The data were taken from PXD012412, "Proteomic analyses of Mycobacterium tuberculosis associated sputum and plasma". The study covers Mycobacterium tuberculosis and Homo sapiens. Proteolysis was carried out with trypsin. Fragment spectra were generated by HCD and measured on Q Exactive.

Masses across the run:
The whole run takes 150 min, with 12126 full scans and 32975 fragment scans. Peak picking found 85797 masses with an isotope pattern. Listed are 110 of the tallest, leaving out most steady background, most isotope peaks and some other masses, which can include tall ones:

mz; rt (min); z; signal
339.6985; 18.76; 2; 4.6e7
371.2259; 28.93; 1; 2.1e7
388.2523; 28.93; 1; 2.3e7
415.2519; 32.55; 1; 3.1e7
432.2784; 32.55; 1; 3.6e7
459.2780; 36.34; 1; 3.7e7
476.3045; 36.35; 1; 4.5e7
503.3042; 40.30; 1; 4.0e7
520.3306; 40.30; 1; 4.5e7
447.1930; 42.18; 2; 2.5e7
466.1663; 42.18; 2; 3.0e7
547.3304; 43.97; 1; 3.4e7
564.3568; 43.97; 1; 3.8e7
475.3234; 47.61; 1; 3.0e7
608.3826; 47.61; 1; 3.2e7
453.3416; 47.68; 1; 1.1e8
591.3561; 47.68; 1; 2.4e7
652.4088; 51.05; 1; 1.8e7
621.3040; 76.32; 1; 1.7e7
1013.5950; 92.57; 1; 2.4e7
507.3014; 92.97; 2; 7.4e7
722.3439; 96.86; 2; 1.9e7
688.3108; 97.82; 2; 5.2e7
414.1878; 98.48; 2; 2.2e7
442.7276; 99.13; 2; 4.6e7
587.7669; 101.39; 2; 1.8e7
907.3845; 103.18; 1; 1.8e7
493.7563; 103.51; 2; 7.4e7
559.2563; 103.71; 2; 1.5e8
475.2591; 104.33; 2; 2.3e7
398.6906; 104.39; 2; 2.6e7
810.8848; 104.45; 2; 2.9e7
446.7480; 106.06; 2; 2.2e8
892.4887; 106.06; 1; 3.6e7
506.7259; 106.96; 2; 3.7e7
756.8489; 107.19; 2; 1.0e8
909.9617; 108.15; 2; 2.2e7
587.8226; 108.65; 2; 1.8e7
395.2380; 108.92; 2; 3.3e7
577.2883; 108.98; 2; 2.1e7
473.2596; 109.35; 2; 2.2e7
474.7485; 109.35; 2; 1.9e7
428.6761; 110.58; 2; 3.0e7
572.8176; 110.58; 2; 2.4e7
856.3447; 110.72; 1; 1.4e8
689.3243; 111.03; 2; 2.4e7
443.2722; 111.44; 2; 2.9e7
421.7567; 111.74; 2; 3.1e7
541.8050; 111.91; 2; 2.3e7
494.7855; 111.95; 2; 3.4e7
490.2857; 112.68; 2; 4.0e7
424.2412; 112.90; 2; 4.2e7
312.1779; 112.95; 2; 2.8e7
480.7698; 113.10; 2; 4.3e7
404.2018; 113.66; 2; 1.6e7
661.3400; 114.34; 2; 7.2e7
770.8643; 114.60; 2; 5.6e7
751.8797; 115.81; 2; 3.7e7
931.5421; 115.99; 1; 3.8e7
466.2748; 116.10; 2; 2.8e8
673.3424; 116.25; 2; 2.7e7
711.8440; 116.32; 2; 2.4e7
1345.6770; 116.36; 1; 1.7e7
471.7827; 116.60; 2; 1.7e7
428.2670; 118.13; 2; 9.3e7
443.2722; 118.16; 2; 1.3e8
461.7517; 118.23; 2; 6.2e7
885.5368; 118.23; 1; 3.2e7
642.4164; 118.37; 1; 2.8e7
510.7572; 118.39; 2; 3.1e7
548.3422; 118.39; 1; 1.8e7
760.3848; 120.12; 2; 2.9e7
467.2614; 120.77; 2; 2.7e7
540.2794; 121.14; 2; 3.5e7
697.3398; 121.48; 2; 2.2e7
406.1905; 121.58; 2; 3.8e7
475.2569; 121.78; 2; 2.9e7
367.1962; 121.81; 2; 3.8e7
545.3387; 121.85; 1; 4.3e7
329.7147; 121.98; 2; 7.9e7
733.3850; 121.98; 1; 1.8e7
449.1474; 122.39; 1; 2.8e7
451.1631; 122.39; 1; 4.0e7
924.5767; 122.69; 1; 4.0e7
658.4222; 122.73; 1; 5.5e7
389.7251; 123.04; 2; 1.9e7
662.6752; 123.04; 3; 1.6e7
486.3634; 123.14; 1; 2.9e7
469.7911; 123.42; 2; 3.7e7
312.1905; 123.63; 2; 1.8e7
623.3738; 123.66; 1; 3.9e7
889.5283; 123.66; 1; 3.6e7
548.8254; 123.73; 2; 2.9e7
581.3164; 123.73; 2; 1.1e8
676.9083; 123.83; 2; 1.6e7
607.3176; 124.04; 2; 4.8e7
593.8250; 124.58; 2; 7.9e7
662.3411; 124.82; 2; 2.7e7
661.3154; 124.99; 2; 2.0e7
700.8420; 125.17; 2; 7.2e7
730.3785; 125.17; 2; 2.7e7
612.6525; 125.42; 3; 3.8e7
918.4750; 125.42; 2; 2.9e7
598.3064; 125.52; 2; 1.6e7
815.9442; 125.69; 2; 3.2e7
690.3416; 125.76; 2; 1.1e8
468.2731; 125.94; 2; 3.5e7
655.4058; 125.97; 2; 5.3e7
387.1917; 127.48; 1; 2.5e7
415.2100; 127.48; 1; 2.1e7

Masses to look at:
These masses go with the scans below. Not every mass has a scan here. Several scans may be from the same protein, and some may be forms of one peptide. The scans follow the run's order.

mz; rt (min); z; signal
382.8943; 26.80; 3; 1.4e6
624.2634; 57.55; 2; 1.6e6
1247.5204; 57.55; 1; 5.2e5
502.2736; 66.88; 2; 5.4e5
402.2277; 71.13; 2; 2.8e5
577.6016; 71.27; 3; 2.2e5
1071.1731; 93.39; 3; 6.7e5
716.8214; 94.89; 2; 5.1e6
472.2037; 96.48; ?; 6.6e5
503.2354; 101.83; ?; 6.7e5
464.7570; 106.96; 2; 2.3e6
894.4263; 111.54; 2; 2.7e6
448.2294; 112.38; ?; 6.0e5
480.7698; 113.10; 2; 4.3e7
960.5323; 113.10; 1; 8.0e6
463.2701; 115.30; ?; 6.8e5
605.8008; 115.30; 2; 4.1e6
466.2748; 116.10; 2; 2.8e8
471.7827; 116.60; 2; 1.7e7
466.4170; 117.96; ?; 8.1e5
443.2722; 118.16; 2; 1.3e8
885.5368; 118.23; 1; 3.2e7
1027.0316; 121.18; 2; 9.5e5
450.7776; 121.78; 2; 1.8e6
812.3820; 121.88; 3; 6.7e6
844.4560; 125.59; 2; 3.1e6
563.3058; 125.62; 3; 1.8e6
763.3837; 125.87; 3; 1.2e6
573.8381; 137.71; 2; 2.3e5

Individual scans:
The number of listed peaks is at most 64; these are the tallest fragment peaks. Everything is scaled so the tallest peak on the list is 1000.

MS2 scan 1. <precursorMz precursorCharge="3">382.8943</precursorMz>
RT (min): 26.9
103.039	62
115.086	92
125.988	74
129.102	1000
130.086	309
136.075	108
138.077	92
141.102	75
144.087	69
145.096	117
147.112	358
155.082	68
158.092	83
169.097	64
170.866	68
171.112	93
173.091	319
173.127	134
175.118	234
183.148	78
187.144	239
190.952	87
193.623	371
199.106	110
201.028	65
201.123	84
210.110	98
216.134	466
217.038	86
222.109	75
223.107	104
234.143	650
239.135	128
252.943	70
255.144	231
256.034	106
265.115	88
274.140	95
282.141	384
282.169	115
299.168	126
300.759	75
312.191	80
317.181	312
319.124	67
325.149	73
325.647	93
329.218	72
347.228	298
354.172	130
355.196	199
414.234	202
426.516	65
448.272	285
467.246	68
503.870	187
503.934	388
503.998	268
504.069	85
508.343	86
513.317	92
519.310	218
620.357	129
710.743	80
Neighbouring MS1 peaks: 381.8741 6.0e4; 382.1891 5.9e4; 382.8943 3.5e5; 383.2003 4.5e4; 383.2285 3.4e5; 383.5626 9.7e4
Fragment annotation:
| m/z | ion |
|---|---|
| 129.102 | y1-H2O |
| 234.143 | y2 |
| 216.134 | b2 |
| 147.112 | y1 |
| 317.181 | b3 |
| 130.086 | y1-NH3 |
| 347.228 | y3 |
| 448.272 | y4 |
| 519.310 | y5 |
| 414.234 | b4 |
| 620.357 | y6 |
| 299.168 | b3-H2O |
| 199.106 | b2-NH3 |
| 274.140 | int. TAT |
| 312.191 | int. TPL |
| 329.218 | y3-H2O |
Ranked matches: {"SKTPLTATLSK": "99%"}

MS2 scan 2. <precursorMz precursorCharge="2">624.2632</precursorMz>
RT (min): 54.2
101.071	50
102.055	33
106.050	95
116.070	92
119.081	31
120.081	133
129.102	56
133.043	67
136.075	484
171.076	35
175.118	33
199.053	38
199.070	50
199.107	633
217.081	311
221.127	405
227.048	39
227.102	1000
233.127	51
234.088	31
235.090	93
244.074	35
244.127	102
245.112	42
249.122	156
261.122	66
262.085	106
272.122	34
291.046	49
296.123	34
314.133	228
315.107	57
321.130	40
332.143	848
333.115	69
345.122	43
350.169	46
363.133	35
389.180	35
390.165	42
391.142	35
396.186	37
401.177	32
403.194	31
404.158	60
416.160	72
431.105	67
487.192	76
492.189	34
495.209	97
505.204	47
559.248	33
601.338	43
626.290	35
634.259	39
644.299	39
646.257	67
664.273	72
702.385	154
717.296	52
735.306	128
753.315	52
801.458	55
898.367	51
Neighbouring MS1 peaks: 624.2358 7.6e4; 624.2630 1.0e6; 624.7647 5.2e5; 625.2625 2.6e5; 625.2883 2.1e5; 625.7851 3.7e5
Fragment annotation:
| m/z | ion |
|---|---|
| 227.102 | int. PE |
| 332.143 | y3 |
| 199.107 | int. PE-CO |
| 136.075 | immonium Y |
| 221.127 | a2 |
| 217.081 | y2-H2O |
| 314.133 | y3-H2O |
| 249.122 | b2 |
| 120.081 | immonium F |
| 735.306 | b7-H2O |
| 262.085 | int. TC[+57.0215] |
| 244.127 | int. TAA |
| 495.209 | y4 |
| 106.050 | y1 |
| 235.090 | y2 |
| 664.273 | b6-H2O |
| 133.043 | immonium C(cam) |
| 261.122 | int. YP |
| 404.158 | int. C[+57.0215]TAA |
| 753.315 | b7 |
| 233.127 | int. YP-CO |
| 898.367 | y8 |
| 350.169 | b3 |
| 345.122 | int. TC[+57.0215]T-H2O |
| 390.165 | int. YPE |
| 244.074 | int. TC[+57.0215]-H2O |
| 363.133 | int. TC[+57.0215]T |
| 492.189 | b4-H2O |
| 102.055 | immonium E |
| 403.194 | int. AAYP |
| 234.088 | int. TC[+57.0215]-CO |
Ranked matches: {"TFTC[+57.0215]TAAYPES": "99%"}

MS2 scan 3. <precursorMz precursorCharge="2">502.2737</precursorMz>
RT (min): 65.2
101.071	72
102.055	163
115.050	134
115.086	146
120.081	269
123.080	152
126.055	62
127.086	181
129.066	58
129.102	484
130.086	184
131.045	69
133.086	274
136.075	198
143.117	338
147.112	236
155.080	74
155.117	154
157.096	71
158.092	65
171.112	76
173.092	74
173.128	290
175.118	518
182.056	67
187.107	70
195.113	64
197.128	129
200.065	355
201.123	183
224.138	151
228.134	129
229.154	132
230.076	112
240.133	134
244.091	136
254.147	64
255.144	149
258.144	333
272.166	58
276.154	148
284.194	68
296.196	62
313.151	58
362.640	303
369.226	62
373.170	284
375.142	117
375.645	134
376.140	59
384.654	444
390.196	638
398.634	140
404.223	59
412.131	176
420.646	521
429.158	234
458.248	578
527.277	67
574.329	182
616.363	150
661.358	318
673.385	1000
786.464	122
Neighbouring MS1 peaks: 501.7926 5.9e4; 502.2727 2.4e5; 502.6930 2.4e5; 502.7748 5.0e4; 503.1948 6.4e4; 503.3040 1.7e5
Fragment annotation:
| m/z | ion |
|---|---|
| 673.385 | y6 |
| 390.196 | y3 |
| 129.102 | y1-H2O |
| 200.065 | b2-H2O |
| 258.144 | y2-H2O |
| 373.170 | y3-NH3 |
| 147.112 | y1 |
| 130.086 | y1-NH3 |
| 102.055 | immonium E |
| 616.363 | y5 |
| 276.154 | y2 |
| 786.464 | y7 |
| 131.045 | b1 |
| 284.194 | int. IGL |
| 313.151 | b3-H2O |
Ranked matches: {"[+43.0058]-SSIGLINEK": "90%"}

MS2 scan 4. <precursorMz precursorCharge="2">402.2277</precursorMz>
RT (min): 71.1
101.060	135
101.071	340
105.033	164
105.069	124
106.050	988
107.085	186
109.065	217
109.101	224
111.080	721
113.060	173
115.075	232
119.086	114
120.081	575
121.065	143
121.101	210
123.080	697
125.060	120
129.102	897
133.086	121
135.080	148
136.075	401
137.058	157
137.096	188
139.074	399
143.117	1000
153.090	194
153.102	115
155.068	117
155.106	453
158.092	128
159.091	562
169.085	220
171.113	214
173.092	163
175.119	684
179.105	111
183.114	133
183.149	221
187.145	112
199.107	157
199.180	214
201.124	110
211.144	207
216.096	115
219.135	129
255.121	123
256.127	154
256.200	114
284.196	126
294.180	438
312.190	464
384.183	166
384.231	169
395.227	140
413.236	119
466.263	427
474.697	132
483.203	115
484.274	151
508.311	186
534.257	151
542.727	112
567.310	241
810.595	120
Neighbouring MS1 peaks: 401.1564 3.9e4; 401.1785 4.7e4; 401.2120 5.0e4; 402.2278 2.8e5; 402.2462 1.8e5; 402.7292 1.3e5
Fragment annotation:
| m/z | ion |
|---|---|
| 106.050 | y1 |
| 312.190 | b3 |
| 294.180 | b3-H2O |
| 466.263 | b5-H2O |
| 567.310 | b6-H2O |
| 171.113 | a2 |
| 199.107 | b2 |
| 484.274 | b5 |
| 395.227 | b4-H2O |
| 219.135 | y2 |
| 284.196 | a3 |
| 413.236 | b4 |
| 201.124 | y2-H2O |
Ranked matches: {"TPLTATLS": "99%"}

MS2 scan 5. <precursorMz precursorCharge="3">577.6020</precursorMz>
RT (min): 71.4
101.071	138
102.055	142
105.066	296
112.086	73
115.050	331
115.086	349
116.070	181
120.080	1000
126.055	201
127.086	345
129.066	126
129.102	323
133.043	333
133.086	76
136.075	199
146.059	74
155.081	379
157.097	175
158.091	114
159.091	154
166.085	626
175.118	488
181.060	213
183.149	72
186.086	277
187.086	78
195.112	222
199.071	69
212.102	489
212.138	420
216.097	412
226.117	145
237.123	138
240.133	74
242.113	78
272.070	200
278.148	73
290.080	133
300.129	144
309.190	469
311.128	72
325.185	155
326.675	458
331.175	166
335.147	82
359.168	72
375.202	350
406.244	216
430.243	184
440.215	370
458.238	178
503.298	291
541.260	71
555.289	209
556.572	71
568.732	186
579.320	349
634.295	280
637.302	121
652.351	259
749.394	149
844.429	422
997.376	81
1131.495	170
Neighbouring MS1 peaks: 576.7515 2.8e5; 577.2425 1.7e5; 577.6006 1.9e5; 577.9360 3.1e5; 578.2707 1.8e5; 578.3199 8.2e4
Fragment annotation:
| m/z | ion |
|---|---|
| 175.118 | y1 |
| 844.429 | y7 |
| 133.043 | immonium C(cam) |
| 115.050 | b1 |
| 634.295 | y5 |
| 186.086 | b2 |
| 300.129 | b4 |
| 102.055 | immonium E |
| 101.071 | immonium Q |
| 158.091 | a2 |
| 335.147 | y2 |
| 112.086 | immonium R-NH3 |
Ranked matches: {"[+43.0058]-AAGGAVC[+57.0215]EQPLGLEC[+57.0215]R": "40%"}

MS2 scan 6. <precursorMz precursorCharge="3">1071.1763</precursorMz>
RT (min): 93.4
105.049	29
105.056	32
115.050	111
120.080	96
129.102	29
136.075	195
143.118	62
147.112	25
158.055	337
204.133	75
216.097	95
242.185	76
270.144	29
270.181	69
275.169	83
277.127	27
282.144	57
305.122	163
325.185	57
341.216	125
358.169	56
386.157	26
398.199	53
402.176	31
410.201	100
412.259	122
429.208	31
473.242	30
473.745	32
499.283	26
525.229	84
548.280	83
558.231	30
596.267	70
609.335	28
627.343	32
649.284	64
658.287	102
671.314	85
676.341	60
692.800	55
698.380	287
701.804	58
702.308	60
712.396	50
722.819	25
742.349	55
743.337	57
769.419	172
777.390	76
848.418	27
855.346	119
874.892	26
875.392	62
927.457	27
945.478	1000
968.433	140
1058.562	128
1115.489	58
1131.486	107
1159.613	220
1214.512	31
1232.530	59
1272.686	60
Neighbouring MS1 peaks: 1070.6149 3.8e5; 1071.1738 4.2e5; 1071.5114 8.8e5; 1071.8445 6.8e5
Fragment annotation:
| m/z | ion |
|---|---|
| 945.478 | y9 |
| 158.055 | b1 |
| 1159.613 | y11 |
| 136.075 | immonium Y |
| 305.122 | b2 |
| 1058.562 | y10 |
| 410.201 | int. PPSQ |
| 120.080 | immonium F |
| 216.097 | int. SQ |
| 671.314 | int. PATQC[+57.0215]L |
| 525.229 | int. PPSQD |
| 275.169 | y3 |
| 548.280 | y5 |
| 777.390 | y7 |
| 204.133 | y2 |
| 596.267 | int. PPSQDA |
| 676.341 | y6 |
| 1272.686 | y12 |
| 282.144 | int. PPS |
| 398.199 | int. PATQ |
| 473.745 | y9 2+ iso1 |
| 402.176 | b3 |
| 429.208 | int. FPPS |
| 558.231 | int. PATQC[+57.0215] |
| 473.242 | y9 2+ |
| 129.102 | y1-H2O |
| 270.144 | int. PAT |
| 848.418 | y8 |
| 277.127 | a2 |
| 927.457 | y9-H2O |
| 147.112 | y1 |
Ranked matches: {"[+43.0058]-NFPPSQDASGDLYTTSSQLTLPATQC[+57.0215]LAGK": "40%"}

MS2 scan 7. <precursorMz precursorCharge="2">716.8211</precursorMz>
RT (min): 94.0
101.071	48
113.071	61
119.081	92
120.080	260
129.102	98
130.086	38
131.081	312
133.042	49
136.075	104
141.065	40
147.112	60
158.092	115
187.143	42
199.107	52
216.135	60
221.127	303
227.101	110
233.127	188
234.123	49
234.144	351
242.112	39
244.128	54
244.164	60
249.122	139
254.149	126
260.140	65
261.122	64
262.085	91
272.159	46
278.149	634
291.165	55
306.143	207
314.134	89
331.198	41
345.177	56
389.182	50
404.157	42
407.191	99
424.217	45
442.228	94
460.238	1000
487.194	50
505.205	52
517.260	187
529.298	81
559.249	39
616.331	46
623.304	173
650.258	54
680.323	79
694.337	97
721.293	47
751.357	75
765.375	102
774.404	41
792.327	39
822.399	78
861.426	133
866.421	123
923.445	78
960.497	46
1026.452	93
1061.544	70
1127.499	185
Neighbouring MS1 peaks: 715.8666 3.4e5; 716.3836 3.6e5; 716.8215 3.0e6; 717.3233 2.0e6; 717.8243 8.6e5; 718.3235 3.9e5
Fragment annotation:
| m/z | ion |
|---|---|
| 460.238 | y4 |
| 278.149 | a2 |
| 234.144 | y2 |
| 131.081 | a1 |
| 221.127 | int. FT-CO |
| 120.080 | immonium F |
| 306.143 | b2 |
| 233.127 | int. YP-CO |
| 1127.499 | y10 |
| 623.304 | y5 |
| 249.122 | int. FT |
| 866.421 | y8 |
| 227.101 | int. PE |
| 136.075 | immonium Y |
| 765.375 | y7 |
| 407.191 | b3 |
| 129.102 | y1-H2O |
| 694.337 | y6 |
| 442.228 | y4-H2O |
| 1026.452 | y9 |
| 262.085 | int. TC[+57.0215] |
| 314.134 | int. PES |
| 261.122 | int. YP |
| 216.135 | y2-H2O |
| 147.112 | y1 |
| 345.177 | y3-H2O |
| 244.128 | int. TAA |
| 650.258 | b5-H2O |
| 199.107 | int. PE-CO |
| 389.182 | b3-H2O |
| 133.042 | immonium C(cam) |
| 721.293 | b6-H2O |
| 404.157 | int. C[+57.0215]TAA |
| 792.327 | b7-H2O |
| 130.086 | y1-NH3 |
Ranked matches: {"[+57.0215]-TFTC[+57.0215]TAAYPESK": "65%"}

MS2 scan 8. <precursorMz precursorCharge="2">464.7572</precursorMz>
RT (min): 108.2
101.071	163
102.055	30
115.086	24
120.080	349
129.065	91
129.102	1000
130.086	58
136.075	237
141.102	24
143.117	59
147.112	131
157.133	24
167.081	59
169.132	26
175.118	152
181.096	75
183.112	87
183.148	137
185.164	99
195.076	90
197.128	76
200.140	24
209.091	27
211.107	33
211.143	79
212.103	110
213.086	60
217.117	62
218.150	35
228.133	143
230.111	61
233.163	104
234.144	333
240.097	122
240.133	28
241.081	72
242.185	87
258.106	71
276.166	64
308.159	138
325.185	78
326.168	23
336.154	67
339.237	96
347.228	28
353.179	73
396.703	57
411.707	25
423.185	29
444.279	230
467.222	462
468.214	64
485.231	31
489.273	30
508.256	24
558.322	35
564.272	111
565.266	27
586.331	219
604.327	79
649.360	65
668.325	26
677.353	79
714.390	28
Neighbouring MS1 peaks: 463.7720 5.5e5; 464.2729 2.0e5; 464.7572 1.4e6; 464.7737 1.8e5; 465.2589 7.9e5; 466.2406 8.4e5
Fragment annotation:
| m/z | ion |
|---|---|
| 467.222 | b4-H2O |
| 234.144 | y2 |
| 444.279 | y4 |
| 101.071 | a1 |
| 240.097 | b2-H2O |
| 564.272 | b5-H2O |
| 339.237 | int. PLK |
| 677.353 | b6-H2O |
| 325.185 | int. LNP |
| 353.179 | b3-H2O |
| 241.081 | b2-NH3 |
| 258.106 | b2 |
| 217.117 | y2-NH3 |
| 230.111 | a2 |
| 558.322 | y5 |
| 485.231 | b4 |
| 102.055 | immonium E |
| 347.228 | y3 |
Ranked matches: {"QELNPLKS": "99%"}

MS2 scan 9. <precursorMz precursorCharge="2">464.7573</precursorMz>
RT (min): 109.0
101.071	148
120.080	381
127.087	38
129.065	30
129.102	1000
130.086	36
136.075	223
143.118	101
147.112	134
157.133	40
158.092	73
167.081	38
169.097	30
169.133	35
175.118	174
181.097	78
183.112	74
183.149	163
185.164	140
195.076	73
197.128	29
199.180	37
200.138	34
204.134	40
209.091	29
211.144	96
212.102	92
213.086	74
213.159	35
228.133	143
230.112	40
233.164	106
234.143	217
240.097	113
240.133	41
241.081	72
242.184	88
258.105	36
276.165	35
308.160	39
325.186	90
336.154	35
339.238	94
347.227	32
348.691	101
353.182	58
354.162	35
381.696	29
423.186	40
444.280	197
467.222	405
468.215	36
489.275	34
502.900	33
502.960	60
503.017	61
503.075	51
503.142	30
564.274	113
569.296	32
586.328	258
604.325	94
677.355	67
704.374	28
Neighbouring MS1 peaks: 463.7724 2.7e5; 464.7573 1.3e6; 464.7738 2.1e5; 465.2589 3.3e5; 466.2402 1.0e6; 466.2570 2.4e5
The same precursor as scan 8. Recurring here: scan 8's b2, y2, y3 and y4.
Fragment annotation:
| m/z | ion |
|---|---|
| 467.222 | b4-H2O |
| 234.143 | y2 |
| 444.280 | y4 |
| 101.071 | a1 |
| 564.274 | b5-H2O |
| 240.097 | b2-H2O |
| 339.238 | int. PLK |
| 325.186 | int. LNP |
| 241.081 | b2-NH3 |
| 677.355 | b6-H2O |
| 353.182 | b3-H2O |
| 230.112 | a2 |
| 258.105 | b2 |
| 468.215 | b4-NH3 |
| 354.162 | b3-NH3 |
| 347.227 | y3 |
Ranked matches: {"QELNPLKS": "98%"}

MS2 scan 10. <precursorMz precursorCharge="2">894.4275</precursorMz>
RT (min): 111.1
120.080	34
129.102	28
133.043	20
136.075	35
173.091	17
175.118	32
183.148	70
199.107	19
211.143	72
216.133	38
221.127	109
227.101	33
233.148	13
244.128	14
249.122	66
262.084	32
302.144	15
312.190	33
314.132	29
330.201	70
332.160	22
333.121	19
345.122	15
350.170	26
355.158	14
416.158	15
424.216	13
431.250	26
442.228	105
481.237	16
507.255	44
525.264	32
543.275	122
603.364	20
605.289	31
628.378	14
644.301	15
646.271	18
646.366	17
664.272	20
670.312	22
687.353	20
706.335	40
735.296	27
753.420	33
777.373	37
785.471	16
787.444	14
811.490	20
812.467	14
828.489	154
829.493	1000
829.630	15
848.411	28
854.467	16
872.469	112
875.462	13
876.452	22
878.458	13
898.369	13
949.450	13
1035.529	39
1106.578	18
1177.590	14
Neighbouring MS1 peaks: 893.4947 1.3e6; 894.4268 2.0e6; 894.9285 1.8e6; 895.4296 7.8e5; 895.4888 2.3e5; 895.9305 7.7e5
Against scan 2, this peptide measures about 540.33 Da heavier. The peaks in common include scan 2's b2 and b3. Moved by the same mass: scan 2's y1 to 646.366 (y6 here), y3 to 872.469 (y8 here), y4 to 1035.529 (y9 here).
Fragment annotation:
| m/z | ion |
|---|---|
| 543.275 | int. PESKT |
| 872.469 | y8 |
| 221.127 | a2 |
| 442.228 | int. PESK |
| 330.201 | y3 |
| 249.122 | b2 |
| 1035.529 | y9 |
| 136.075 | immonium Y |
| 120.080 | immonium F |
| 312.190 | y3-H2O |
| 314.132 | int. PES |
| 350.170 | b3 |
| 431.250 | y4 |
| 332.160 | b3-H2O |
| 133.043 | immonium C(cam) |
| 664.272 | b6-H2O |
| 333.121 | int. C[+57.0215]TA |
| 1106.578 | y10 |
| 646.366 | y6 |
| 854.467 | y8-H2O |
| 244.128 | int. TAA |
| 1177.590 | y11 |
| 898.369 | b8-H2O |
| 233.148 | y2 |
Ranked matches: {"TFTC[+57.0215]TAAYPESKTPLT": "99%"}

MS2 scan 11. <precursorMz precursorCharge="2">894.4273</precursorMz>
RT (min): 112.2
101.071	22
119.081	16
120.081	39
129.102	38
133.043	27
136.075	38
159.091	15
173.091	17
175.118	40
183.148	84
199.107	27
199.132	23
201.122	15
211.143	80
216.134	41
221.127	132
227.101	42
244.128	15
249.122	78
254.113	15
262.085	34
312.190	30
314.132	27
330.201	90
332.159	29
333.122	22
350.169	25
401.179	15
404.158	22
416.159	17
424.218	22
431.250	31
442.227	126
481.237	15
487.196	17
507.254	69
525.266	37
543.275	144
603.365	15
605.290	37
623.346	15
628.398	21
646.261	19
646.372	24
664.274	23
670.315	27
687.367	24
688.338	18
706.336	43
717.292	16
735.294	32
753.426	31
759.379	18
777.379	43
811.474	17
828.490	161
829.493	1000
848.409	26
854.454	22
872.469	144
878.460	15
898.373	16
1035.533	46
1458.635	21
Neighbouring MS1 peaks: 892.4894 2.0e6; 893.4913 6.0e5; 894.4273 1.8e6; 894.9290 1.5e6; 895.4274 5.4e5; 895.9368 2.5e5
The same precursor as scan 10. Shared peaks include scan 10's b2, b3, y3, y4, y6, y8 and y9.
Fragment annotation:
| m/z | ion |
|---|---|
| 872.469 | y8 |
| 543.275 | int. PESKT |
| 221.127 | a2 |
| 442.227 | int. PESK |
| 330.201 | y3 |
| 249.122 | b2 |
| 1035.533 | y9 |
| 120.081 | immonium F |
| 136.075 | immonium Y |
| 431.250 | y4 |
| 312.190 | y3-H2O |
| 332.159 | b3-H2O |
| 133.043 | immonium C(cam) |
| 314.132 | int. PES |
| 350.169 | b3 |
| 646.372 | y6 |
| 664.274 | b6-H2O |
| 854.454 | y8-H2O |
| 333.122 | int. C[+57.0215]TA |
| 404.158 | int. C[+57.0215]TAA |
| 1458.635 | b13 |
| 898.373 | b8-H2O |
| 244.128 | int. TAA |
Ranked matches: {"TFTC[+57.0215]TAAYPESKTPLT": "90%"}

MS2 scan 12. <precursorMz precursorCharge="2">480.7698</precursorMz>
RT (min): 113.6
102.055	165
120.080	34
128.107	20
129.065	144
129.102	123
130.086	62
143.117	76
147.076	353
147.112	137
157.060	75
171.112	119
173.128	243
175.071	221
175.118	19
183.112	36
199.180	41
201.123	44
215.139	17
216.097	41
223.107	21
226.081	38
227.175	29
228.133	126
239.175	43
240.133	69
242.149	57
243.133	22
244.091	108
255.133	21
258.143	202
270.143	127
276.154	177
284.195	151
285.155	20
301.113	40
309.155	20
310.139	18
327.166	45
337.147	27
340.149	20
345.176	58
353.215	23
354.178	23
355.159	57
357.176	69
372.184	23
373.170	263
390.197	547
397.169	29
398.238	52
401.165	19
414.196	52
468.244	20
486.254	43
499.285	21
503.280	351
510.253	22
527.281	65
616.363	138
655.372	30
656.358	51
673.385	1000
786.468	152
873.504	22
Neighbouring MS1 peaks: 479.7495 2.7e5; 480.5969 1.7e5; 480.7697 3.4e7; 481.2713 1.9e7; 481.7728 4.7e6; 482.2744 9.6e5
Against scan 3, the neutral mass is about 43.01 Da lighter. Recurring here: scan 3's y1, y2, y3, y5, y6 and y7.
Fragment annotation:
| m/z | ion |
|---|---|
| 673.385 | y6 |
| 390.197 | y3 |
| 147.076 | a2 |
| 503.280 | y4 |
| 373.170 | y3-NH3 |
| 173.128 | int. SI-CO |
| 175.071 | b2 |
| 258.143 | y2-H2O |
| 276.154 | y2 |
| 102.055 | immonium E |
| 786.468 | y7 |
| 284.195 | int. IGL |
| 616.363 | y5 |
| 147.112 | y1 |
| 270.143 | b3-H2O |
| 228.133 | int. IN |
| 129.102 | y1-H2O |
| 171.112 | int. IG |
| 244.091 | int. NE |
| 143.117 | int. IG-CO |
| 157.060 | b2-H2O |
| 357.176 | int. INE |
| 130.086 | y1-NH3 |
| 345.176 | b4 |
| 398.238 | int. GLIN |
| 656.358 | y6-NH3 |
| 327.166 | b4-H2O |
| 201.123 | int. SI |
| 486.254 | y4-NH3 |
| 199.180 | int. LI-CO |
| 216.097 | int. NE-CO |
| 226.081 | int. NE-H2O |
| 183.112 | int. SI-H2O |
| 655.372 | y6-H2O |
| 227.175 | int. LI |
| 372.184 | y3-H2O |
| 873.504 | y8 |
Ranked matches: {"SSIGLINEK": "99%"}

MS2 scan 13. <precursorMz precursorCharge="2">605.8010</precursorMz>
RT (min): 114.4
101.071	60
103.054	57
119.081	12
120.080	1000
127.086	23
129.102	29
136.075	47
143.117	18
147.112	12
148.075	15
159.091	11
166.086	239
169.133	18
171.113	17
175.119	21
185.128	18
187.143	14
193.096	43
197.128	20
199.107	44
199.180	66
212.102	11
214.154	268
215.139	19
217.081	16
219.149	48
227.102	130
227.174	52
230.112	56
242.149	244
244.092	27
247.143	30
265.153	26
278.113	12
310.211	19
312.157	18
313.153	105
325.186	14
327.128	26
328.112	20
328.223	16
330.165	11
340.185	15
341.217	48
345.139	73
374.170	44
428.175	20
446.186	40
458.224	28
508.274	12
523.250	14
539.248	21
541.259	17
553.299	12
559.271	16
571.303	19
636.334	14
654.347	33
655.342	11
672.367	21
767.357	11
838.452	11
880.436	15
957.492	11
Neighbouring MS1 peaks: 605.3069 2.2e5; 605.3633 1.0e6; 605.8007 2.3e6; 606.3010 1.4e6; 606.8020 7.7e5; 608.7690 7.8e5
Fragment annotation:
| m/z | ion |
|---|---|
| 120.080 | immonium F |
| 166.086 | y1 |
| 227.102 | int. PE |
| 313.153 | y2 |
| 345.139 | int. TQD |
| 199.180 | a2 |
| 101.071 | immonium Q |
| 230.112 | int. TQ |
| 227.174 | b2 |
| 374.170 | int. PEF |
| 199.107 | int. TP |
| 446.186 | int. TQDT |
| 654.347 | b6-H2O |
| 458.224 | int. LTQD |
| 244.092 | int. QD |
| 327.128 | int. TQD-H2O |
| 539.248 | y4 |
| 197.128 | int. LT-H2O |
| 310.211 | b3-H2O |
| 215.139 | int. LT |
| 571.303 | b5 |
| 171.113 | int. TP-CO |
| 328.223 | b3 |
| 217.081 | int. DT |
| 880.436 | b8-H2O |
| 148.075 | y1-H2O |
| 187.143 | int. LT-CO |
| 553.299 | b5-H2O |
| 212.102 | int. TQ-H2O |
Ranked matches: {"ILTQDTPEFF": "99%"}

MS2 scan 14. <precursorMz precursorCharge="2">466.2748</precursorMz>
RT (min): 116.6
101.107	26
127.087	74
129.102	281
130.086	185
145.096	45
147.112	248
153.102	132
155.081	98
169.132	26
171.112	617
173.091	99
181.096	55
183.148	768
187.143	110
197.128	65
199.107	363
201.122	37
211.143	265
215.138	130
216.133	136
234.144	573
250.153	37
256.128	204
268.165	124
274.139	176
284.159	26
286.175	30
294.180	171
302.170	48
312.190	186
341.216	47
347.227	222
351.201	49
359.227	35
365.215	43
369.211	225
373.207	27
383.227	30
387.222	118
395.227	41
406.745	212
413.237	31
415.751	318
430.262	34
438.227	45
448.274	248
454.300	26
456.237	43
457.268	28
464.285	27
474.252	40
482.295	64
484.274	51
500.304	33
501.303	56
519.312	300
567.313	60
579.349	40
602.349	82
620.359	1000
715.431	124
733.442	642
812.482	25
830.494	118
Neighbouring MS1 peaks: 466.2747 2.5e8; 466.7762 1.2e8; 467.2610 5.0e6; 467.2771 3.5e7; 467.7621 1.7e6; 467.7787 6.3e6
Compared with scan 4, the neutral mass is about 128.09 Da heavier. The peaks in common include that scan's b2, b3, b4 and b5. Shifted by that mass: scan 4's y1 to 234.144 (y2 here), y2 to 347.227 (y3 here).
Fragment annotation:
| m/z | ion |
|---|---|
| 620.359 | y6 |
| 183.148 | int. PL-CO |
| 733.442 | y7 |
| 171.112 | a2 |
| 234.144 | y2 |
| 199.107 | b2 |
| 415.751 | y8 2+ |
| 519.312 | y5 |
| 129.102 | y1-H2O |
| 211.143 | int. PL |
| 147.112 | y1 |
| 448.274 | y4 |
| 347.227 | y3 |
| 406.745 | y8-H2O 2+ |
| 256.128 | int. TAT-H2O |
| 312.190 | b3 |
| 130.086 | y1-NH3 |
| 274.139 | int. TAT |
| 294.180 | b3-H2O |
| 216.133 | y2-H2O |
| 215.138 | int. LT |
| 268.165 | int. LTA-H2O |
| 715.431 | y7-H2O |
| 387.222 | int. LTAT |
| 830.494 | y8 |
| 187.143 | int. LT-CO |
| 173.091 | int. TA |
| 155.081 | int. TA-H2O |
| 602.349 | y6-H2O |
| 197.128 | int. LT-H2O |
| 567.313 | b6-H2O |
| 501.303 | y5-H2O |
| 181.096 | b2-H2O |
| 484.274 | b5 |
| 302.170 | y6-NH3 2+ |
| 145.096 | int. TA-CO |
| 395.227 | b4-H2O |
| 201.122 | int. LS |
| 430.262 | y4-H2O |
| 413.237 | b4 |
| 286.175 | int. LTA |
| 383.227 | int. PLTA |
| 457.268 | precursor-H2O 2+ |
| 373.207 | int. ATLS |
| 101.107 | immonium K |
| 812.482 | y8-H2O |
Ranked matches: {"TPLTATLSK": "99%"}

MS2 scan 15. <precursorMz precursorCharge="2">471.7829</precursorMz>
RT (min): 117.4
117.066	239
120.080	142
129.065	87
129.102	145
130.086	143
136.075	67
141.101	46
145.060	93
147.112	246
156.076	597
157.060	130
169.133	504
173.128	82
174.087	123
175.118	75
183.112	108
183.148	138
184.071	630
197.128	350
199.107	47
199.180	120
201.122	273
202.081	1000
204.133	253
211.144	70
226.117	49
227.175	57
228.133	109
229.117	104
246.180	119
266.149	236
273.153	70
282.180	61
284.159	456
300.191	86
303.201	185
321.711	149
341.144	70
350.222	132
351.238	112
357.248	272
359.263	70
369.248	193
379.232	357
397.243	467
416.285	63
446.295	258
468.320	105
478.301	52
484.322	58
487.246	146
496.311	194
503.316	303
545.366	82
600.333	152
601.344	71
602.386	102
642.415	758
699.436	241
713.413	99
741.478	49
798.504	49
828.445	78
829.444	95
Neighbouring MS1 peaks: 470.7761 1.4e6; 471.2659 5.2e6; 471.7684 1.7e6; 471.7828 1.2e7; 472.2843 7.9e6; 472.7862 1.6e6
Fragment annotation:
| m/z | ion |
|---|---|
| 202.081 | b2 |
| 642.415 | y6 |
| 184.071 | b2-H2O |
| 397.243 | int. PVSL |
| 284.159 | int. PVS |
| 446.295 | y4 |
| 147.112 | y1 |
| 117.066 | a1 |
| 266.149 | int. PVS-H2O |
| 496.311 | int. PVSLV |
| 321.711 | y6 2+ |
| 129.102 | y1-H2O |
| 130.086 | y1-NH3 |
| 174.087 | a2 |
| 246.180 | y2 |
| 145.060 | b1 |
| 300.191 | int. VSL |
| 545.366 | y5 |
| 273.153 | a3 |
| 359.263 | y3 |
| 282.180 | int. VSL-H2O |
| 798.504 | y8 |
| 741.478 | y7 |
Ranked matches: {"[+57.0215]-SGVPVSLVK": "85%"}

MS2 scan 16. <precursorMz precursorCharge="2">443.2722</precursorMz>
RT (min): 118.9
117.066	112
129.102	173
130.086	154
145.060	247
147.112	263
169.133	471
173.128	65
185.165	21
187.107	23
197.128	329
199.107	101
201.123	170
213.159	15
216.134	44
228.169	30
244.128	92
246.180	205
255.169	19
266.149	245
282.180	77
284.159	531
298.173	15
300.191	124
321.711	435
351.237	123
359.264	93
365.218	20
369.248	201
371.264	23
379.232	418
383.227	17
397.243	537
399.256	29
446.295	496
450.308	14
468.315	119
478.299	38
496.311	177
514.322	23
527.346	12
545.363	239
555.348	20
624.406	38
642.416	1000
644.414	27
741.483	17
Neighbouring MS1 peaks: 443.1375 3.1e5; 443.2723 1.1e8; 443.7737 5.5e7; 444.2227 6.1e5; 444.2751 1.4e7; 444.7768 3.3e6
Compared with scan 15, the neutral mass is about 57.02 Da lighter. The peaks in common include scan 15's y1, y2, y3, y4, y5, y6, y6 2+ and y7. Moved by the same mass: that scan's b2 to 145.060.
Fragment annotation:
| m/z | ion |
|---|---|
| 642.416 | y6 |
| 397.243 | int. PVSL |
| 284.159 | int. PVS |
| 446.295 | y4 |
| 169.133 | int. VP-CO |
| 321.711 | y6 2+ |
| 197.128 | int. VP |
| 147.112 | y1 |
| 145.060 | b2 |
| 266.149 | int. PVS-H2O |
| 545.363 | y5 |
| 246.180 | y2 |
| 496.311 | int. PVSLV |
| 129.102 | y1-H2O |
| 201.123 | int. SL |
| 130.086 | y1-NH3 |
| 300.191 | int. VSL |
| 117.066 | a2 |
| 359.264 | y3 |
| 244.128 | b3 |
| 282.180 | int. VSL-H2O |
| 173.128 | int. SL-CO |
| 216.134 | a3 |
| 624.406 | y6-H2O |
| 228.169 | y2-H2O |
| 399.256 | int. VSLV |
| 187.107 | int. VS |
| 185.165 | int. LV-CO |
| 741.483 | y7 |
| 383.227 | int. VPVS |
| 213.159 | int. LV |
Ranked matches: {"SGVPVSLVK": "99%"}

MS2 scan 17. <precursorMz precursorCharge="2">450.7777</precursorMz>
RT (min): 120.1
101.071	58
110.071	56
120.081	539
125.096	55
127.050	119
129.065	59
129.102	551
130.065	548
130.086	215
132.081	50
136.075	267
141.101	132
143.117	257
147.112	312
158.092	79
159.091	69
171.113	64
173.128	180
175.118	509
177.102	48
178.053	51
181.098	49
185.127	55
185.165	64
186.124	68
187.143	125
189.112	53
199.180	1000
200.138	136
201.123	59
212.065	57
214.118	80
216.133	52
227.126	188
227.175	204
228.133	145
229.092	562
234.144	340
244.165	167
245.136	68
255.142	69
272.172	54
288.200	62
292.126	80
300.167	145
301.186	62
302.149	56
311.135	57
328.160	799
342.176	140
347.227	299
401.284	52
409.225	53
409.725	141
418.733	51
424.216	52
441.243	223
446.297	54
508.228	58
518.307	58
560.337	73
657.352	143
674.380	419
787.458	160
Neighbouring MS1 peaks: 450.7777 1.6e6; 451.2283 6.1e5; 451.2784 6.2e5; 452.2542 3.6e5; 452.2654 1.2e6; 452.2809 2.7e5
Fragment annotation:
| m/z | ion |
|---|---|
| 199.180 | a2 |
| 328.160 | int. NNV |
| 129.102 | y1-H2O |
| 674.380 | y6 |
| 234.144 | y2 |
| 147.112 | y1 |
| 347.227 | y3 |
| 441.243 | int. LNNV |
| 130.086 | y1-NH3 |
| 227.175 | b2 |
| 787.458 | y7 |
| 657.352 | y6-NH3 |
| 342.176 | int. LNN |
| 560.337 | y5 |
| 446.297 | y4 |
| 216.133 | y2-H2O |
Ranked matches: {"LLNNVISK": "99%"}

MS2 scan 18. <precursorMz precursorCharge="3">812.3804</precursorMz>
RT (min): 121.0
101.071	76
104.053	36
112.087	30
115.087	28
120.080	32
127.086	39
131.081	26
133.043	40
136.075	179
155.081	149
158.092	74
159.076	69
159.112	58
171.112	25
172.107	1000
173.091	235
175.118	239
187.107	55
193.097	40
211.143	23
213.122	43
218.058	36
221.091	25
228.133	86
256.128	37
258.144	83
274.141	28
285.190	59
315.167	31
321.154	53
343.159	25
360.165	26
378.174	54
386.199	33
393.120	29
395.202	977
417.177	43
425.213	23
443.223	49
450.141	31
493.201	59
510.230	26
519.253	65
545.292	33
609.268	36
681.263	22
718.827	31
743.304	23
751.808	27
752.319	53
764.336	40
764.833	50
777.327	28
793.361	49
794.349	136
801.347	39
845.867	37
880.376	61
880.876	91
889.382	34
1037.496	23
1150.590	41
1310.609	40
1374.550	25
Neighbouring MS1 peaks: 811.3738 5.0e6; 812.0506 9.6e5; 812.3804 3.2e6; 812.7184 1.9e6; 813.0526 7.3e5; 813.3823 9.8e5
Fragment annotation:
| m/z | ion |
|---|---|
| 173.091 | y2 |
| 136.075 | immonium Y |
| 155.081 | y2-H2O |
| 880.876 | b16-NH3 2+ |
| 258.144 | b3 |
| 101.071 | immonium Q |
| 159.076 | b2 |
| 519.253 | b10 2+ |
| 880.376 | b16-H2O 2+ |
| 764.833 | b14 2+ iso1 |
| 443.223 | b5 |
| 1150.590 | b11 |
| 133.043 | immonium C(cam) |
| 1310.609 | b12 |
| 764.336 | b14 2+ |
| 845.867 | b15 2+ |
| 256.128 | int. SVS-H2O |
| 889.382 | b16 2+ |
| 386.199 | b4 |
| 112.087 | immonium R-NH3 |
| 274.141 | int. SVS |
| 131.081 | a2 |
| 1037.496 | b10 |
| 425.213 | b5-H2O |
Ranked matches: {"SAVQGPPERDLC[+57.0215]GC[+57.0215]YSVSSVLPG": "99%"}

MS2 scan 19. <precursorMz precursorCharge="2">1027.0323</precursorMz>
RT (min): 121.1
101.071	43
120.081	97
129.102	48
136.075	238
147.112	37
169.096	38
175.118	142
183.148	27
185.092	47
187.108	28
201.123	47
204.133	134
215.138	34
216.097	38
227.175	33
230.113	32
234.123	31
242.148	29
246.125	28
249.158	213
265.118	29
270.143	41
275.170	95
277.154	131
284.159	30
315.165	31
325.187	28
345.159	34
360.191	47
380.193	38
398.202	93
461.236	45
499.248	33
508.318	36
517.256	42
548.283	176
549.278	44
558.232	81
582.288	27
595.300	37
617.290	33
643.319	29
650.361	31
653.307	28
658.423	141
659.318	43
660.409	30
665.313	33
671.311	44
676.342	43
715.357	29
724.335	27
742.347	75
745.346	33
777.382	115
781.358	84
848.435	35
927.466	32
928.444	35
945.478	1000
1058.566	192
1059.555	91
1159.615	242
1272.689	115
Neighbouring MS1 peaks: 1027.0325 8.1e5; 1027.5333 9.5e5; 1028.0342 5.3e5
Fragment annotation:
| m/z | ion |
|---|---|
| 945.478 | y9 |
| 1159.615 | y11 |
| 136.075 | immonium Y |
| 249.158 | a2 |
| 1058.566 | y10 |
| 548.283 | y5 |
| 204.133 | y2 |
| 277.154 | b2 |
| 1272.689 | y12 |
| 777.382 | y7 |
| 275.170 | y3 |
| 398.202 | int. PATQ |
| 558.232 | int. PATQC[+57.0215] |
| 129.102 | y1-H2O |
| 360.191 | b3-H2O |
| 461.236 | b4-H2O |
| 671.311 | int. PATQC[+57.0215]L |
| 659.318 | y6-NH3 |
| 101.071 | immonium Q |
| 676.342 | y6 |
| 270.143 | int. PAT |
| 216.097 | int. SQ |
| 169.096 | int. PA |
| 147.112 | y1 |
| 848.435 | y8 |
| 928.444 | y9-NH3 |
| 215.138 | int. LT |
| 345.159 | int. C[+57.0215]LA |
| 230.113 | int. TQ |
| 927.466 | y9-H2O |
| 265.118 | int. YT |
| 242.148 | int. QL |
| 187.108 | y2-NH3 |
| 653.307 | b6 |
Ranked matches: {"LYTTSSQLTLPATQC[+57.0215]LAGK": "99%"}

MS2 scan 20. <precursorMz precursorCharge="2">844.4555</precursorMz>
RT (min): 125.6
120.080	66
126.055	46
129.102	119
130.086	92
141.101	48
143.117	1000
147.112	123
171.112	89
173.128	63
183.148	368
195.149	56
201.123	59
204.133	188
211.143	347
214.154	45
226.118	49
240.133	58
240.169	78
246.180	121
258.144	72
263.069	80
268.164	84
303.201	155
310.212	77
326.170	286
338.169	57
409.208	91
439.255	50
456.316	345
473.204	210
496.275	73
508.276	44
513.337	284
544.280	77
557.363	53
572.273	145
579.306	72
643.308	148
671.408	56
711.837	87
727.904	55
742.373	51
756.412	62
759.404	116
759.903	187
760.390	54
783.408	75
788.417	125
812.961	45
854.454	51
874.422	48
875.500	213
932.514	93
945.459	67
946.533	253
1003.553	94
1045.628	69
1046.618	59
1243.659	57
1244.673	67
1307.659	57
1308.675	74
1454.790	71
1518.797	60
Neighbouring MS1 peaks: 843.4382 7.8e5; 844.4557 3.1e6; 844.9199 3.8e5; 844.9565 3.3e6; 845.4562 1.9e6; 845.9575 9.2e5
Fragment annotation:
| m/z | ion |
|---|---|
| 143.117 | a1 |
| 456.316 | y4 |
| 326.170 | int. PLD |
| 946.533 | y9 |
| 875.500 | y8 |
| 473.204 | int. PLDM[+15.9949] |
| 759.903 | y14 2+ iso1 |
| 643.308 | b5 |
| 572.273 | int. PLDM[+15.9949]V |
| 147.112 | y1 |
| 246.180 | y2 |
| 129.102 | y1-H2O |
| 759.404 | y14 2+ |
| 130.086 | y1-NH3 |
| 171.112 | b1 |
| 268.164 | b2 |
| 240.169 | a2 |
| 310.212 | int. PLV |
| 496.275 | b4 |
| 1244.673 | y12-CH4SO iso1 |
| 120.080 | immonium F |
| 1243.659 | y12-CH4SO |
| 1307.659 | y12 |
| 671.408 | y6 |
| 557.363 | y5 |
| 742.373 | b6 |
Ranked matches: {"[+57.0215]-IPLDM[+15.9949]VAGFNTPLVK": "90%"}

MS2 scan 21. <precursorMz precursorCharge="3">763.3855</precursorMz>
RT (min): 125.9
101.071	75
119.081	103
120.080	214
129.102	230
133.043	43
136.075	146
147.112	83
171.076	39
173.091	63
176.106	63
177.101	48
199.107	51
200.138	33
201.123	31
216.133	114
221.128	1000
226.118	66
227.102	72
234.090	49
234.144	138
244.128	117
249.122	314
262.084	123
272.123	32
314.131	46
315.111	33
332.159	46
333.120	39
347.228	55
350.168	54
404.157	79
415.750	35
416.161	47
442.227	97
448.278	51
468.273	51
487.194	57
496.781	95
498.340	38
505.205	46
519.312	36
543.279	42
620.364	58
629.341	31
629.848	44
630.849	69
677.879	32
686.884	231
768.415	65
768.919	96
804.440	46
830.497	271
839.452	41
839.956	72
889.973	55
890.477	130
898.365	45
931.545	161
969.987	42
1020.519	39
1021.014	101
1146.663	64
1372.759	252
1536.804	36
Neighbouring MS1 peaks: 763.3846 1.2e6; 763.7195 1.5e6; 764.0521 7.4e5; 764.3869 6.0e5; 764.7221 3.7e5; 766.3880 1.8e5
Compared with scan 10, this peptide measures about 500.29 Da heavier. The peaks in common include that scan's b2 and b3. Shifted by that mass: that scan's y3 to 830.497 (y8 here), y4 to 931.545 (y9 here), y6 to 1146.663 (y11 here), y8 to 1372.759 (y13 here).
Fragment annotation:
| m/z | ion |
|---|---|
| 221.128 | a2 |
| 249.122 | b2 |
| 830.497 | y8 |
| 1372.759 | y13 |
| 686.884 | y13 2+ |
| 129.102 | y1-H2O |
| 120.080 | immonium F |
| 931.545 | y9 |
| 136.075 | immonium Y |
| 234.144 | y2 |
| 262.084 | int. TC[+57.0215] |
| 244.128 | int. TAA |
| 216.133 | y2-H2O |
| 442.227 | int. PESK |
| 768.919 | y14 2+ iso1 |
| 147.112 | y1 |
| 404.157 | int. C[+57.0215]TAA |
| 839.956 | y16 2+ iso1 |
| 227.102 | int. PE |
| 226.118 | int. TAA-H2O |
| 768.415 | y14 2+ |
| 1146.663 | y11 |
| 173.091 | int. TA |
| 620.364 | y6 |
| 347.228 | y3 |
| 889.973 | y17 2+ |
| 350.168 | b3 |
| 448.278 | y4 |
| 199.107 | int. TP |
| 234.090 | int. TC[+57.0215]-CO |
| 314.131 | int. PES |
| 332.159 | b3-H2O |
| 898.365 | b8-H2O |
| 629.848 | y12-NH3 2+ |
| 133.043 | immonium C(cam) |
| 543.279 | int. PESKT |
| 969.987 | y18 2+ |
| 839.452 | y16 2+ |
| 333.120 | int. C[+57.0215]TA |
| 1020.519 | y19 2+ |
| 519.312 | y5 |
| 415.750 | y8 2+ |
| 315.111 | int. C[+57.0215]TA-H2O |
| 677.879 | y13-H2O 2+ |
| 201.123 | int. LS |
Ranked matches: {"TFTC[+57.0215]TAAYPESKTPLTATLSK": "99%"}

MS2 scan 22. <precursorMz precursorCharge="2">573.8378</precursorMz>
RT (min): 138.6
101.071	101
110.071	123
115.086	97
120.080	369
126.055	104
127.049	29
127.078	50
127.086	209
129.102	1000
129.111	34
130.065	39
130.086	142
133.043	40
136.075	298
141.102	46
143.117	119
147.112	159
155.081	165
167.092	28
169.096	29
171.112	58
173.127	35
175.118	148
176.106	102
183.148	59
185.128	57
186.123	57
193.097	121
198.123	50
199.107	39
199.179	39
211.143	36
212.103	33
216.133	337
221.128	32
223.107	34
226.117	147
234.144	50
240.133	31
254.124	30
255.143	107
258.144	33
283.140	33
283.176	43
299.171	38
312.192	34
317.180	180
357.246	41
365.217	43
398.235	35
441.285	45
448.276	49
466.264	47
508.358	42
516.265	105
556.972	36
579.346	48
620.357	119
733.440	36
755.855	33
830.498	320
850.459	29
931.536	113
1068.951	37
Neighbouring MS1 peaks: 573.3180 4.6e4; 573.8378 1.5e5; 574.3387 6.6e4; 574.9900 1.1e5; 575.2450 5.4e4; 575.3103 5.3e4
The same neutral mass as scan 1, in a different charge state, but 112 min later. Recurring here: that scan's b2, b3, y1, y2, y4 and y6.
Fragment annotation:
| m/z | ion |
|---|---|
| 129.102 | y1-H2O |
| 216.133 | b2 |
| 830.498 | y8 |
| 317.180 | b3 |
| 147.112 | y1 |
| 130.086 | y1-NH3 |
| 620.357 | y6 |
| 931.536 | y9 |
| 234.144 | y2 |
| 198.123 | b2-H2O |
| 448.276 | y4 |
| 199.107 | b2-NH3 |
| 299.171 | b3-H2O |
| 733.440 | y7 |
| 312.192 | int. TPL |
Ranked matches: {"SKTPLTATLSK": "99%"}

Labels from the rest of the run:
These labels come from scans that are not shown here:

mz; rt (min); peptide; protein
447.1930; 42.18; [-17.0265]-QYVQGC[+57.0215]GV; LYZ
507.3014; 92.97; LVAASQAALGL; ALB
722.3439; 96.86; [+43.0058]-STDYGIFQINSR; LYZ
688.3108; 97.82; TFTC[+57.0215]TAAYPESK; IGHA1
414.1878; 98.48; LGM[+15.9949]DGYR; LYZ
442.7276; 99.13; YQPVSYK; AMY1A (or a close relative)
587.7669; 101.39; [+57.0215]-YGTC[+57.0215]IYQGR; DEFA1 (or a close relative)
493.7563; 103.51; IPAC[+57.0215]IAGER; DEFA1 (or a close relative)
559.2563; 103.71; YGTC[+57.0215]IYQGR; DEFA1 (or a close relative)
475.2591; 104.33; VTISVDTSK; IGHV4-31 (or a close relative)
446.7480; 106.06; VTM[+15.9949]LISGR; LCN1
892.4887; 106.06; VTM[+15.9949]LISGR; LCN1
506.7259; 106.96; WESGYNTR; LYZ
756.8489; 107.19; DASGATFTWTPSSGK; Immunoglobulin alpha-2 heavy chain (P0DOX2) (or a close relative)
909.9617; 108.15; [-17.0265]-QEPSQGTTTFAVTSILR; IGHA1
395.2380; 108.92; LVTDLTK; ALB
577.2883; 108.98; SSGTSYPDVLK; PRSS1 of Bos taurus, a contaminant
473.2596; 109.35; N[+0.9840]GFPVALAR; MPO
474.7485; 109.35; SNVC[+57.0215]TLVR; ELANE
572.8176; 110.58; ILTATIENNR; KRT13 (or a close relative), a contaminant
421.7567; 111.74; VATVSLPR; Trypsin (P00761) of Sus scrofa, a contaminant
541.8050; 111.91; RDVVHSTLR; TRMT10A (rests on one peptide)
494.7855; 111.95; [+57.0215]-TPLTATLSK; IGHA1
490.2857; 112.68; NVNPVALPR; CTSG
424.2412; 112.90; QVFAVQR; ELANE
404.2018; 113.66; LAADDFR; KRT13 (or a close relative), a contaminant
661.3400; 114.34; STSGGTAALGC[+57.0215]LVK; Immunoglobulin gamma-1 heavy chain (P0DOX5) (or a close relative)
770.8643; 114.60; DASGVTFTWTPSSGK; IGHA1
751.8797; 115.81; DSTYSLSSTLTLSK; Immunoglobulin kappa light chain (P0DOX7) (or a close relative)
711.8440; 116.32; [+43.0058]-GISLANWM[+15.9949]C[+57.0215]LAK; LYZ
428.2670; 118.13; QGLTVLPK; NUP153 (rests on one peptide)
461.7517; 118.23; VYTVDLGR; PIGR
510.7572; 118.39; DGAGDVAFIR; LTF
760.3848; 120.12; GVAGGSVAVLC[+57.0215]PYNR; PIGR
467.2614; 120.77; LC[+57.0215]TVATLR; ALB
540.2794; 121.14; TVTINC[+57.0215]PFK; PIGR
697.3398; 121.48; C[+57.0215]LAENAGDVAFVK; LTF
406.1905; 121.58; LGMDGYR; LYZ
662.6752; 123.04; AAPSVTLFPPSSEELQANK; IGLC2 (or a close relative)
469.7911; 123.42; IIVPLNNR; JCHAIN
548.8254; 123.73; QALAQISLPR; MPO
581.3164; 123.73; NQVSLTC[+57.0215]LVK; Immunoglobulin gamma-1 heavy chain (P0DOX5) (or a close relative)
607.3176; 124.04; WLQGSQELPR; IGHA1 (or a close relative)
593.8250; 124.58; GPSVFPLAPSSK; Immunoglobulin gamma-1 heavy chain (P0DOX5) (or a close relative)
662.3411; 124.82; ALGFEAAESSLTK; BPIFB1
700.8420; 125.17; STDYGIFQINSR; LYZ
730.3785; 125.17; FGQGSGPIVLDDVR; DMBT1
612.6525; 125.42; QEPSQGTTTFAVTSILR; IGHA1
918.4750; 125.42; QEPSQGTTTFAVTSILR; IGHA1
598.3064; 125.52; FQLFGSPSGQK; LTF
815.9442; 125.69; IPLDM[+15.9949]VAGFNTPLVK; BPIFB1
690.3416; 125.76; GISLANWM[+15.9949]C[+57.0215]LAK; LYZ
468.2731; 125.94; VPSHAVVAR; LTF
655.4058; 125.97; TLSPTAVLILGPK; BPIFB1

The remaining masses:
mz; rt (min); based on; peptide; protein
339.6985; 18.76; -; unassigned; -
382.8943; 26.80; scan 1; SKTPLTATLSK; IGHA1
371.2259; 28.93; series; likely an ethoxylated polymer, in a series 44.026 Da apart in neutral mass; -
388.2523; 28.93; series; likely an ethoxylated polymer, in a series 44.026 Da apart in neutral mass; -
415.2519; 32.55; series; likely an ethoxylated polymer, in a series 44.026 Da apart in neutral mass; -
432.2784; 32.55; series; likely an ethoxylated polymer, in a series 44.026 Da apart in neutral mass; -
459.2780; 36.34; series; likely an ethoxylated polymer, in a series 44.026 Da apart in neutral mass; -
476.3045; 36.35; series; likely an ethoxylated polymer, in a series 44.026 Da apart in neutral mass; -
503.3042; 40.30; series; likely an ethoxylated polymer, in a series 44.026 Da apart in neutral mass; -
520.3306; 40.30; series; likely an ethoxylated polymer, in a series 44.026 Da apart in neutral mass; -
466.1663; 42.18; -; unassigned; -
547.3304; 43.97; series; likely an ethoxylated polymer, in a series 44.026 Da apart in neutral mass; -
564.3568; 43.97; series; likely an ethoxylated polymer, in a series 44.026 Da apart in neutral mass; -
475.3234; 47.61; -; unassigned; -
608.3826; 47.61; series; likely an ethoxylated polymer, in a series 44.026 Da apart in neutral mass; -
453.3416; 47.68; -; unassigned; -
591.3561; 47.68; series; likely an ethoxylated polymer, in a series 44.026 Da apart in neutral mass; -
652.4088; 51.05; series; likely an ethoxylated polymer, in a series 44.026 Da apart in neutral mass; -
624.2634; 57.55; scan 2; TFTC[+57.0215]TAAYPES; IGHA1
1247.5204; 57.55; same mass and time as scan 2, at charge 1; TFTC[+57.0215]TAAYPES; IGHA1
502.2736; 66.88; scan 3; [+43.0058]-SSIGLINEK; BPIFB1
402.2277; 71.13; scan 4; TPLTATLS; IGHA1
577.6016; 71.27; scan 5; [+43.0058]-AAGGAVC[+57.0215]EQPLGLEC[+57.0215]R (only a guess); MUC5B, if the peptide is right
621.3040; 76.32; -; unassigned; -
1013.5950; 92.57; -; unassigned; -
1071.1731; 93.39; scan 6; [+43.0058]-NFPPSQDASGDLYTTSSQLTLPATQC[+57.0215]LAGK (only a guess); IGHA1, if the peptide is right
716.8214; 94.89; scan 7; [+57.0215]-TFTC[+57.0215]TAAYPESK (uncertain); IGHA1, if the peptide is right
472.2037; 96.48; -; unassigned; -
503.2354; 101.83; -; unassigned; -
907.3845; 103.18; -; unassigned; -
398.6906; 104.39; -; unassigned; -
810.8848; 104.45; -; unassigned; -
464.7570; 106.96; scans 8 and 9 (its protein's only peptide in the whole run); QELNPLKS; LACRT (rests on one peptide)
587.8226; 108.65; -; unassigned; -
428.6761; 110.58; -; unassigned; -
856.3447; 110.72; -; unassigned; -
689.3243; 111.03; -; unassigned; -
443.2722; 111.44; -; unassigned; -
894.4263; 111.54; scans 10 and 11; TFTC[+57.0215]TAAYPESKTPLT; IGHA1
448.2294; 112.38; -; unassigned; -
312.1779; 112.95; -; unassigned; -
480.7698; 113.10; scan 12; SSIGLINEK; BPIFB1
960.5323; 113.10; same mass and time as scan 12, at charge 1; SSIGLINEK; BPIFB1
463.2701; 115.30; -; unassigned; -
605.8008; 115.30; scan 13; ILTQDTPEFF; BPIFB1
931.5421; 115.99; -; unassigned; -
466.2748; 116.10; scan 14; TPLTATLSK; IGHA1
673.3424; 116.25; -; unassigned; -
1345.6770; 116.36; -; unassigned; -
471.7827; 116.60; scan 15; [+57.0215]-SGVPVSLVK; BPIFB1
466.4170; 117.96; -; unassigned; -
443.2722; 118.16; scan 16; SGVPVSLVK; BPIFB1
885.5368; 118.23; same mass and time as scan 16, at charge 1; SGVPVSLVK; BPIFB1
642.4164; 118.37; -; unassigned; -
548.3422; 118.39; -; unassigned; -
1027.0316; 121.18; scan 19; LYTTSSQLTLPATQC[+57.0215]LAGK; IGHA1
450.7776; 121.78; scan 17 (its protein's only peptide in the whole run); LLNNVISK; BPIFA2 (rests on one peptide)
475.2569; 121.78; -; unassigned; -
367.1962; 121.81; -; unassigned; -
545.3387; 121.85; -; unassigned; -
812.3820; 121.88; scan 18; SAVQGPPERDLC[+57.0215]GC[+57.0215]YSVSSVLPG; IGHA1 (or a close relative)
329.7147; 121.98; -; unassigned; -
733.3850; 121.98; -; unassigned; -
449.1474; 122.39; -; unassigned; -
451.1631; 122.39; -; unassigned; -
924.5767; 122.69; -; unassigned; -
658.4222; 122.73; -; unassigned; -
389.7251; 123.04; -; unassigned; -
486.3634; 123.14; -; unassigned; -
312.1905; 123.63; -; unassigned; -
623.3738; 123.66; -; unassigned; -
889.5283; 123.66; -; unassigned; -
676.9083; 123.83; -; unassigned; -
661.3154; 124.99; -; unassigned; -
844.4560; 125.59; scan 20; [+57.0215]-IPLDM[+15.9949]VAGFNTPLVK; BPIFB1
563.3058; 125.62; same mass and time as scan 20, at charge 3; [+57.0215]-IPLDM[+15.9949]VAGFNTPLVK; BPIFB1
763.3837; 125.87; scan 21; TFTC[+57.0215]TAAYPESKTPLTATLSK; IGHA1
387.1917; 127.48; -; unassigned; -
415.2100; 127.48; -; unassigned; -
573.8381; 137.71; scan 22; SKTPLTATLSK; IGHA1

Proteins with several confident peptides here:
- Scans 1, 2, 4, 10, 11, 14, 18, 19, 21 and 22: 8 peptides of Immunoglobulin heavy constant alpha 1 (IGHA1, P01876). These scans cover residues 63-81, 169-191 and 201-221 of its 398 residues. 1 of the peptides could also come from a close relative. Scans 6 and 7 may belong here too.
- Scans 3, 12, 13, 15, 16 and 20: 4 peptides of BPI fold-containing family B member 1 (BPIFB1, Q8TDL5). These scans cover residues 112-126, 319-327, 340-349 and 444-452 of its 484 residues.